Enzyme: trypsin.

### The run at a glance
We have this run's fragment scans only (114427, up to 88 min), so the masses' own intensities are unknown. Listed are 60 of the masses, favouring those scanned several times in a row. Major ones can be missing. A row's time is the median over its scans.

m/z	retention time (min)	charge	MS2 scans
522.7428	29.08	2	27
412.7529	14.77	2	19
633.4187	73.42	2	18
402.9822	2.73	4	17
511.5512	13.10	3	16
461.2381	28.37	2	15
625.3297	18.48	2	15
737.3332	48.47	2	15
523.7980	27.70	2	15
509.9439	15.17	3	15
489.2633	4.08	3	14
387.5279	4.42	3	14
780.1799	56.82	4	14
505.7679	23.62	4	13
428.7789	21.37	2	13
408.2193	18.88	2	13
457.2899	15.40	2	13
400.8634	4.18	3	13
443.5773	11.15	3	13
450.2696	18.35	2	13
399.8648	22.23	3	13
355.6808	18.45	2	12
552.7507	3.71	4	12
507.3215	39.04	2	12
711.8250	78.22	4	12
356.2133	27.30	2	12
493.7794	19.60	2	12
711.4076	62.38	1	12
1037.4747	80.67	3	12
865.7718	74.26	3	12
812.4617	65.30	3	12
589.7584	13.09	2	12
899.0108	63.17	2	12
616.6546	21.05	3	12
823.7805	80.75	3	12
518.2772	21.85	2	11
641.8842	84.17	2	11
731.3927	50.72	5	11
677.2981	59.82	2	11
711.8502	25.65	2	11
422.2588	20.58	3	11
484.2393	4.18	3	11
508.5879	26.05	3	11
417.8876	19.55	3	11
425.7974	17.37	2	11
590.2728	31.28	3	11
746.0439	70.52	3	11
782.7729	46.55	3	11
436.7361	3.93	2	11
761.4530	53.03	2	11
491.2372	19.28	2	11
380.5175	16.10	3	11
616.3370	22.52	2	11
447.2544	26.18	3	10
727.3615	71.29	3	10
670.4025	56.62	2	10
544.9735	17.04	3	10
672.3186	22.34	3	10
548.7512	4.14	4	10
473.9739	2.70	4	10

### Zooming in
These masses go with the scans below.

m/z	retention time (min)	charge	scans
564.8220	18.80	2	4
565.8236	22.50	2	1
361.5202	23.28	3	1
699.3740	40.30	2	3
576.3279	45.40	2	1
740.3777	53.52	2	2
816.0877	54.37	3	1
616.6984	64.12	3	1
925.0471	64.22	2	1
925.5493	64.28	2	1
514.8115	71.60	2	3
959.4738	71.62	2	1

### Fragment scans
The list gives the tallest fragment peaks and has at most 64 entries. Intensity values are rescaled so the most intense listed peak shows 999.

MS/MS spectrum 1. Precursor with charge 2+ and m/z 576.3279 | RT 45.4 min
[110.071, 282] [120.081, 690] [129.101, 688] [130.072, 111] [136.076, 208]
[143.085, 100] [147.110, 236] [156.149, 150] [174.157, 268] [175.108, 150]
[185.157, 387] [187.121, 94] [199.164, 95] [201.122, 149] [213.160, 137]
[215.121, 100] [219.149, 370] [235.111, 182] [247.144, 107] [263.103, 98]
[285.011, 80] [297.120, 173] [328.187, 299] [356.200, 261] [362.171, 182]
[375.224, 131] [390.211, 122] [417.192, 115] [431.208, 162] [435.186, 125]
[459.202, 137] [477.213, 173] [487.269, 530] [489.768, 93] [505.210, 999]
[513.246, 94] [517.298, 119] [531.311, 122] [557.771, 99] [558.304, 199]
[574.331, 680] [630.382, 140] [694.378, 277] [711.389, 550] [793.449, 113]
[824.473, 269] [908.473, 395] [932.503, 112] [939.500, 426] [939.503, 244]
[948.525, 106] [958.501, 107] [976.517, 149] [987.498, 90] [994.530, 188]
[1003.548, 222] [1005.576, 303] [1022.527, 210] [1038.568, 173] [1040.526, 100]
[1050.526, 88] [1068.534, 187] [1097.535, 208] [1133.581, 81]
Possible peptides: {"LVDLHALGSAR": "near certain, 99%"}
Marked peaks: 390.21 is y4, 574.33 is y6, 711.39 is y7, 356.20 is y7^2, 824.47 is y8, 939.50 is y9, 1038.57 is y10, 213.16 is b2, 328.19 is b3, 110.07 is imm H

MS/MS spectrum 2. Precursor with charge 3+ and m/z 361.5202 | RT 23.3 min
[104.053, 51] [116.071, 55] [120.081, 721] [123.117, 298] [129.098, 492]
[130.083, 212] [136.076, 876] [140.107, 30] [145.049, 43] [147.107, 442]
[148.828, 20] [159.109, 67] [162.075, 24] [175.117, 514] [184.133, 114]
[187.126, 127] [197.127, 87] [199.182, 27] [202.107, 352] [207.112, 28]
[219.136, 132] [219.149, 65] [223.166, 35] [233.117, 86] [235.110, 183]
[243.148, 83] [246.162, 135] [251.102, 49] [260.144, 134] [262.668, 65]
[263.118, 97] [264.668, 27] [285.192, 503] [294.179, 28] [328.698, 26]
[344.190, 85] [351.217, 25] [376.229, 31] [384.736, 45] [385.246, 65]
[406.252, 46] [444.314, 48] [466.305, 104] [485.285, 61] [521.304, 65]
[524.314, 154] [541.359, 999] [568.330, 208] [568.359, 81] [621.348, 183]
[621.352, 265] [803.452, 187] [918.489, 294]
Possible peptides: {"YDFDPLRR selected as M+1": "very likely, 95%"}
Marked peaks: 175.12 is y1, 541.36 is y4, 328.70 is y5^2, 803.45 is y6, 918.49 is y7, 262.67 is y4-NH3^2, 251.10 is a2, 120.08 is imm F, 136.08 is imm Y

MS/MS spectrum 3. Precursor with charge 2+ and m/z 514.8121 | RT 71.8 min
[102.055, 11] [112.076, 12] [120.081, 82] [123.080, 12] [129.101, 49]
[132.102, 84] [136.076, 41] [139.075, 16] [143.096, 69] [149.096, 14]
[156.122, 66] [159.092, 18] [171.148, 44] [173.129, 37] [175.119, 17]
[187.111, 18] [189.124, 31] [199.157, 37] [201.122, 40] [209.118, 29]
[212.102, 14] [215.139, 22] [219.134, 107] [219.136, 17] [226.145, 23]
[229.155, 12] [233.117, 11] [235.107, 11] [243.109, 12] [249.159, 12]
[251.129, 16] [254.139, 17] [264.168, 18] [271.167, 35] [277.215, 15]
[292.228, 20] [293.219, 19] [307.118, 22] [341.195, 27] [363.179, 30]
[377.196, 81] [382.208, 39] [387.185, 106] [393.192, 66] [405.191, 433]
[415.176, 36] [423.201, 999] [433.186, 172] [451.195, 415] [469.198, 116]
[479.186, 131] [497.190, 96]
Possible peptides: not identified

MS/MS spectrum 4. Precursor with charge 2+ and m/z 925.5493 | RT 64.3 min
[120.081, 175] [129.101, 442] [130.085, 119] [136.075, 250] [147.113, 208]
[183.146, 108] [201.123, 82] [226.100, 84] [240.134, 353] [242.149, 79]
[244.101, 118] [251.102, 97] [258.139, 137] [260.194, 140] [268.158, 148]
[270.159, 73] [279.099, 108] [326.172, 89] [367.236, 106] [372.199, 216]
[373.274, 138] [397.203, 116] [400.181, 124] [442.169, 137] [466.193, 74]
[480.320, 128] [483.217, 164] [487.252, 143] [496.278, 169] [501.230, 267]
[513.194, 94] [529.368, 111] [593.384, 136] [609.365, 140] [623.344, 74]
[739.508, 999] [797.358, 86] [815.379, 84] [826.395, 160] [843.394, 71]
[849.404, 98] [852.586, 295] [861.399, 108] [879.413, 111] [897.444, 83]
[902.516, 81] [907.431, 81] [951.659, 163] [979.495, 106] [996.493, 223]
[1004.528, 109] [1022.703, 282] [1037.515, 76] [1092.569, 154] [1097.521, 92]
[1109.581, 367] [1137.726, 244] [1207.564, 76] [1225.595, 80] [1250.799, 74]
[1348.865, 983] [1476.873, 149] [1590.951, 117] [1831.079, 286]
Possible peptides: {"EKNEPLDAVIPIGVLIK selected as M+2": "near certain, 99%"}
Marked peaks: 147.11 is y1, 260.19 is y2, 373.27 is y3, 529.37 is y5, 739.51 is y7, 852.59 is y8, 951.66 is y9, 1022.70 is y10, 1137.73 is y11, 1250.80 is y12, 1590.95 is y15, 501.23 is b4, 826.40 is b7, 897.44 is b8, 996.49 is b9, 1109.58 is b10, 129.10 is y1-H2O, 130.09 is y1-NH3, 240.13 is b2-H2O, 483.22 is b4-H2O, 879.41 is b8-H2O, 1092.57 is b10-NH3, 326.17 is internal PLD, 367.24 is internal PIGV, 480.32 is internal PIGVL, 496.28 is internal PLDAV

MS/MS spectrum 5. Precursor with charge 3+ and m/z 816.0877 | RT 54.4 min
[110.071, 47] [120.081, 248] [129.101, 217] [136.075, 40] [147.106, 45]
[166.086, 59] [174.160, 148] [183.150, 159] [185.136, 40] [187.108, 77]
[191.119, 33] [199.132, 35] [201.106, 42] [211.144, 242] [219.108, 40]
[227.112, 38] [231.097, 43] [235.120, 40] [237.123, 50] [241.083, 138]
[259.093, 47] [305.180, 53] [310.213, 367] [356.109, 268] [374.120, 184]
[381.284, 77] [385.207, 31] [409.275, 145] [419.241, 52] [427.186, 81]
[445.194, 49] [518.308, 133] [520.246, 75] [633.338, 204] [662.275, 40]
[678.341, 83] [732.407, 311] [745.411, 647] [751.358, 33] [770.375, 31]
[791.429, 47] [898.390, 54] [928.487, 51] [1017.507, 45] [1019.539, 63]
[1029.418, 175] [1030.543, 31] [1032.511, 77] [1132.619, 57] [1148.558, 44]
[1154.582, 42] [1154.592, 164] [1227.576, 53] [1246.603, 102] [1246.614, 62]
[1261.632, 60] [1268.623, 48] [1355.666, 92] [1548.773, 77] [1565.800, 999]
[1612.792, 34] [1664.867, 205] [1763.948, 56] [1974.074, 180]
Possible peptides: {"EEDVPLVVPISNPEHLEMIGTK": "near certain, 99%"}
Marked peaks: 305.18 is y3, 678.34 is y6, 791.43 is y7, 928.49 is y8, 1154.59 is y10, 1268.62 is y11, 1355.67 is y12, 1565.80 is y14, 1664.87 is y15, 1763.95 is y16, 1974.07 is y18, 259.09 is b2, 374.12 is b3, 129.10 is y1-H2O, 1548.77 is y14-NH3, 241.08 is b2-H2O, 356.11 is b3-H2O, 231.10 is a2, 310.21 is internal VPL, 110.07 is imm H

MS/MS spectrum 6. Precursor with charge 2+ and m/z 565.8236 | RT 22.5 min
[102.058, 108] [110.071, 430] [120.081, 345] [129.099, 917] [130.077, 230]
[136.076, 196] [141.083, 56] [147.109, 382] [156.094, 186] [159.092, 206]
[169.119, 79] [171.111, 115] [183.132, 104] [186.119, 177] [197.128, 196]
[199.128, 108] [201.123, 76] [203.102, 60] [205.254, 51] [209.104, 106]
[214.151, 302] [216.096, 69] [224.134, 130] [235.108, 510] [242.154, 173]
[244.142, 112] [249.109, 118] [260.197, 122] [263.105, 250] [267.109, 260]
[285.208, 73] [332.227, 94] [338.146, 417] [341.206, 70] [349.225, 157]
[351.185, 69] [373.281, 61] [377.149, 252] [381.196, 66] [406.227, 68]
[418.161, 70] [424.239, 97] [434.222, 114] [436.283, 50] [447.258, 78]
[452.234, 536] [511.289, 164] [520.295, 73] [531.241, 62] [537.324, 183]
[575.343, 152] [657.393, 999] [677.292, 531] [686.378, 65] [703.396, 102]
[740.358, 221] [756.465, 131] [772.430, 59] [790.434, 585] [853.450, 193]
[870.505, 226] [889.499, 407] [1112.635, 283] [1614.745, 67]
Possible peptides: {"QLVSQSDILK": "near certain, 99%"}
Marked peaks: 260.20 is y2, 373.28 is y3, 575.34 is y5, 703.40 is y6, 790.43 is y7, 889.50 is y8, 242.15 is b2, 686.38 is y6-NH3, 772.43 is y7-H2O, 740.36 is b7-H2O, 853.45 is b8-H2O, 214.15 is a2

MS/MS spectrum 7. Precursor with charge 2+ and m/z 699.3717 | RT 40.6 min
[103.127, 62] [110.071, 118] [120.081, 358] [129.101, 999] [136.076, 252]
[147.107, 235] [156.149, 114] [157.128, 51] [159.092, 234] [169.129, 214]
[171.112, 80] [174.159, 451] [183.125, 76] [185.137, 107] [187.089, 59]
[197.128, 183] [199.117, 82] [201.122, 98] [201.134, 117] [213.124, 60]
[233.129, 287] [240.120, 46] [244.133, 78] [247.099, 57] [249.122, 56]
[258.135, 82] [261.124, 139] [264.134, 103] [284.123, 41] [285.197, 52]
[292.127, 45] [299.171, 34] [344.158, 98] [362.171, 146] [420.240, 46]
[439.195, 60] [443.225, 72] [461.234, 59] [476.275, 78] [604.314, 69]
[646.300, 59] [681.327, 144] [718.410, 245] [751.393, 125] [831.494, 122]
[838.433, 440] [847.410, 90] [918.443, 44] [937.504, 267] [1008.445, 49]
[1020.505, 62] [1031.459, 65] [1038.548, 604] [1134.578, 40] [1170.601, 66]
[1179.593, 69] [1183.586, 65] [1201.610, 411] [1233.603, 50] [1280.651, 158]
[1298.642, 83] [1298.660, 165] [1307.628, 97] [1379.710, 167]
Possible peptides: {"VPYTVSFQSLEK": "near certain, 99%"}
Marked peaks: 476.28 is y4, 751.39 is y6, 838.43 is y7, 937.50 is y8, 1038.55 is y9, 1201.61 is y10, 1298.66 is y11, 197.13 is b2, 461.23 is b4, 129.10 is y1-H2O, 1183.59 is y10-H2O, 1280.65 is y11-H2O, 443.23 is b4-H2O, 1233.60 is b11-H2O, 344.16 is internal PYT-H2O, 362.17 is internal PYT, 120.08 is imm F, 136.08 is imm Y

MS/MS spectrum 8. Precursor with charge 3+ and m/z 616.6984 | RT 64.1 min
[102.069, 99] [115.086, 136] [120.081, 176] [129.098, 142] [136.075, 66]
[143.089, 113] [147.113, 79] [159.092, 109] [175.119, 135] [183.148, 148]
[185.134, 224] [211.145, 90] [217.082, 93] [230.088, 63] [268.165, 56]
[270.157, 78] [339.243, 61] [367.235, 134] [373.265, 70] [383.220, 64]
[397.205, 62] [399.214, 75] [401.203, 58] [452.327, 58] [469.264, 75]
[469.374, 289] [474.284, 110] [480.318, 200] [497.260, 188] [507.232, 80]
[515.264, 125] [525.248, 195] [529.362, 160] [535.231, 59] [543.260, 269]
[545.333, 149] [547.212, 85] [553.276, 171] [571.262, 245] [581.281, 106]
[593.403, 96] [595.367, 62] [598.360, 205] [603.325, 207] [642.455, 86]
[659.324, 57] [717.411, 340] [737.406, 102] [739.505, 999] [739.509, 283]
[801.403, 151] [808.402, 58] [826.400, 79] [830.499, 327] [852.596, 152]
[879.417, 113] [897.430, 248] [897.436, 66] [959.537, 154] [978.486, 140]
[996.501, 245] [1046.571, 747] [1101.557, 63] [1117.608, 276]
Possible peptides: {"EKNEPLDAVIPIGVLIK": "very likely, 90%"}
Marked peaks: 147.11 is y1, 642.46 is y6, 739.51 is y7, 852.60 is y8, 826.40 is b7, 897.43 is b8, 996.50 is b9, 879.42 is b8-H2O, 978.49 is b9-H2O

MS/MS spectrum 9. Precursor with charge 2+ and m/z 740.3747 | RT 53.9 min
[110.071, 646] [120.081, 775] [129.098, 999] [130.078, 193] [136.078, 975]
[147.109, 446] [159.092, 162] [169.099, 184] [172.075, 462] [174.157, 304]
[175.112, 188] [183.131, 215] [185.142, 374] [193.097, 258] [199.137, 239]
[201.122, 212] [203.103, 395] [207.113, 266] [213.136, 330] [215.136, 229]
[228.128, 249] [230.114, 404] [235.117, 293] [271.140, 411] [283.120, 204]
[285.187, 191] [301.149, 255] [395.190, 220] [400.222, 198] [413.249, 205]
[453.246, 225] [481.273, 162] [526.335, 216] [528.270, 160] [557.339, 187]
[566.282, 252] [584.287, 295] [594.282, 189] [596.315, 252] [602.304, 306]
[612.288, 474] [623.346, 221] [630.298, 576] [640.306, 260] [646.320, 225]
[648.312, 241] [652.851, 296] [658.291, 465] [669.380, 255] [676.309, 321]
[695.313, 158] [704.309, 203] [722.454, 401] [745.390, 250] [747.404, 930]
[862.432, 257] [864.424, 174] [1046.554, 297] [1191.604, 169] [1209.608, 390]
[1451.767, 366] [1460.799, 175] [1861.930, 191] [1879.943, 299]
Possible peptides: {"NGVYALDPFDQIK": "likely, 75%", "anything else": "long shot, 25%"}
Marked peaks: 747.40 is y6, 862.43 is y7, 1046.55 is y9, 1209.61 is y10, 172.08 is b2, 271.14 is b3, 1191.60 is y10-H2O, 120.08 is imm F, 136.08 is imm Y

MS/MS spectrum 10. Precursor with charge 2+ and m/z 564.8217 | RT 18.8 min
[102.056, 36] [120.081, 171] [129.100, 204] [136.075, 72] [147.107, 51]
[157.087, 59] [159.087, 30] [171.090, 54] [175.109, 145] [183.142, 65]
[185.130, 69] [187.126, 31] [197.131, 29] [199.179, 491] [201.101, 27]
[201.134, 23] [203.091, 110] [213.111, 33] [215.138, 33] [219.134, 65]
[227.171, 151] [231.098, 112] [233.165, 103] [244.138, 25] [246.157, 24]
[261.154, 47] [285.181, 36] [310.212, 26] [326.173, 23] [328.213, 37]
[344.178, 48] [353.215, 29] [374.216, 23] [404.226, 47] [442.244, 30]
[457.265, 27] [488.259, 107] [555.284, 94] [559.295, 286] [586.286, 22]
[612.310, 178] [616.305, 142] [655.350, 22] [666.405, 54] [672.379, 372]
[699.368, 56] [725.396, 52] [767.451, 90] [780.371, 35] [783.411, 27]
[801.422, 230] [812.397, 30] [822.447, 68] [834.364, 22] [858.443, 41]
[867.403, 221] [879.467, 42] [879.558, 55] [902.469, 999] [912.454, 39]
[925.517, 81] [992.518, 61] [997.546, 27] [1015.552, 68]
Possible peptides: {"LITELANQAR": "near certain, 99%"}
Marked peaks: 246.16 is y2, 374.22 is y3, 488.26 is y4, 559.30 is y5, 672.38 is y6, 801.42 is y7, 902.47 is y8, 1015.55 is y9, 457.27 is b4, 655.35 is y6-NH3, 783.41 is y7-H2O, 997.55 is y9-H2O, 310.21 is b3-H2O, 199.18 is a2, 185.13 is internal LA, 215.14 is internal IT, 231.10 is internal TE, 102.06 is imm E

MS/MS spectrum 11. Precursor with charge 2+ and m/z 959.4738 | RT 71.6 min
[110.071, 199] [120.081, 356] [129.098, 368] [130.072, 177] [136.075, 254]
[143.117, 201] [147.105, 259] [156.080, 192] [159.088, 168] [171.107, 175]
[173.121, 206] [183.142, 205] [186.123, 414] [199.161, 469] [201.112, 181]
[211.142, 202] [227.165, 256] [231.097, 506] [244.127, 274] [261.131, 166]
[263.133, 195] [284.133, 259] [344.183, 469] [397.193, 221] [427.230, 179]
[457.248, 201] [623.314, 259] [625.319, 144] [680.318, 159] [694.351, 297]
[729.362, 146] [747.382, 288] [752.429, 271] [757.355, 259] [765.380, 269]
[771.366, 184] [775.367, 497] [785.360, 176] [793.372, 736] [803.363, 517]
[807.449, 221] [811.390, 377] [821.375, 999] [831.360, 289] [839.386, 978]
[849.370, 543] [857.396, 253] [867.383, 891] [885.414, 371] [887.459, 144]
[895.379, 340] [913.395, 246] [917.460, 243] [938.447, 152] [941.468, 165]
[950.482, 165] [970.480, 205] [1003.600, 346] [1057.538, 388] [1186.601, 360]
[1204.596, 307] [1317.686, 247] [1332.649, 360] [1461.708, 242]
Possible peptides: {"TELIEQFSYLAGNAFSK": "very likely, 90%"}
Marked peaks: 623.31 is y6, 694.35 is y7, 807.45 is y8, 970.48 is y9, 1057.54 is y10, 1204.60 is y11, 1332.65 is y12, 1461.71 is y13, 231.10 is b2, 344.18 is b3, 1186.60 is y11-H2O, 950.48 is p-H2O^2, 120.08 is imm F, 136.08 is imm Y

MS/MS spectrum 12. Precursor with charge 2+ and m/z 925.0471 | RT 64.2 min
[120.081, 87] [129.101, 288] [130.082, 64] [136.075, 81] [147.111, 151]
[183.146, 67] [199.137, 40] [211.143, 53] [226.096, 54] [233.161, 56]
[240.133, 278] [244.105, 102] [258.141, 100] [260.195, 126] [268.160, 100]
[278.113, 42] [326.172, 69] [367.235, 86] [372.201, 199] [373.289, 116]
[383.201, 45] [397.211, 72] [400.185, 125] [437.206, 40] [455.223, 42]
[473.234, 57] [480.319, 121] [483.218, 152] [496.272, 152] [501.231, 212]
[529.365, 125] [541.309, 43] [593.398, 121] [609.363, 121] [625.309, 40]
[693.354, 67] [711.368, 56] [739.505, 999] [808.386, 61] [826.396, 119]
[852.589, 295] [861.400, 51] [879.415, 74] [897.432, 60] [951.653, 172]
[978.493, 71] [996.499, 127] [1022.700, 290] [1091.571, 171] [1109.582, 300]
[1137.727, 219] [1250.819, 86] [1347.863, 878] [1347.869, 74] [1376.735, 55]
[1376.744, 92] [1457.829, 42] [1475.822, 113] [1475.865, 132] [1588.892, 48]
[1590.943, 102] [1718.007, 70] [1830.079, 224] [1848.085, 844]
Possible peptides: {"EKNEPLDAVIPIGVLIK selected as M+1": "near certain, 99%"}
Marked peaks: 147.11 is y1, 260.20 is y2, 529.37 is y5, 739.51 is y7, 852.59 is y8, 951.65 is y9, 1022.70 is y10, 1137.73 is y11, 1250.82 is y12, 1347.86 is y13, 1590.94 is y15, 258.14 is b2, 501.23 is b4, 711.37 is b6, 826.40 is b7, 897.43 is b8, 996.50 is b9, 1109.58 is b10, 1376.74 is b13, 1475.82 is b14, 1588.89 is b15, 129.10 is y1-H2O, 240.13 is b2-H2O, 483.22 is b4-H2O, 693.35 is b6-H2O, 808.39 is b7-H2O, 879.42 is b8-H2O, 978.49 is b9-H2O, 1091.57 is b10-H2O, 473.23 is a4, 1848.09 is p, 211.14 is internal PL, 326.17 is internal PLD, 367.24 is internal PIGV, 397.21 is internal PLDA, 480.32 is internal PIGVL, 593.40 is internal PIGVLI, 609.36 is internal PLDAVI

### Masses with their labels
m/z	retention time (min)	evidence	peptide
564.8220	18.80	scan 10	LITELANQAR
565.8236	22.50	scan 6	QLVSQSDILK
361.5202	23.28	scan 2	YDFDPLRR selected as M+1
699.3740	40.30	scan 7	VPYTVSFQSLEK
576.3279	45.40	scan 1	LVDLHALGSAR
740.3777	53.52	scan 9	NGVYALDPFDQIK (uncertain)
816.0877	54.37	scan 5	EEDVPLVVPISNPEHLEMIGTK
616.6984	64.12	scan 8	EKNEPLDAVIPIGVLIK
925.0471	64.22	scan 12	EKNEPLDAVIPIGVLIK selected as M+1
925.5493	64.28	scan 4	EKNEPLDAVIPIGVLIK selected as M+2
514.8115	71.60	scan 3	no label
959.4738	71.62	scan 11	TELIEQFSYLAGNAFSK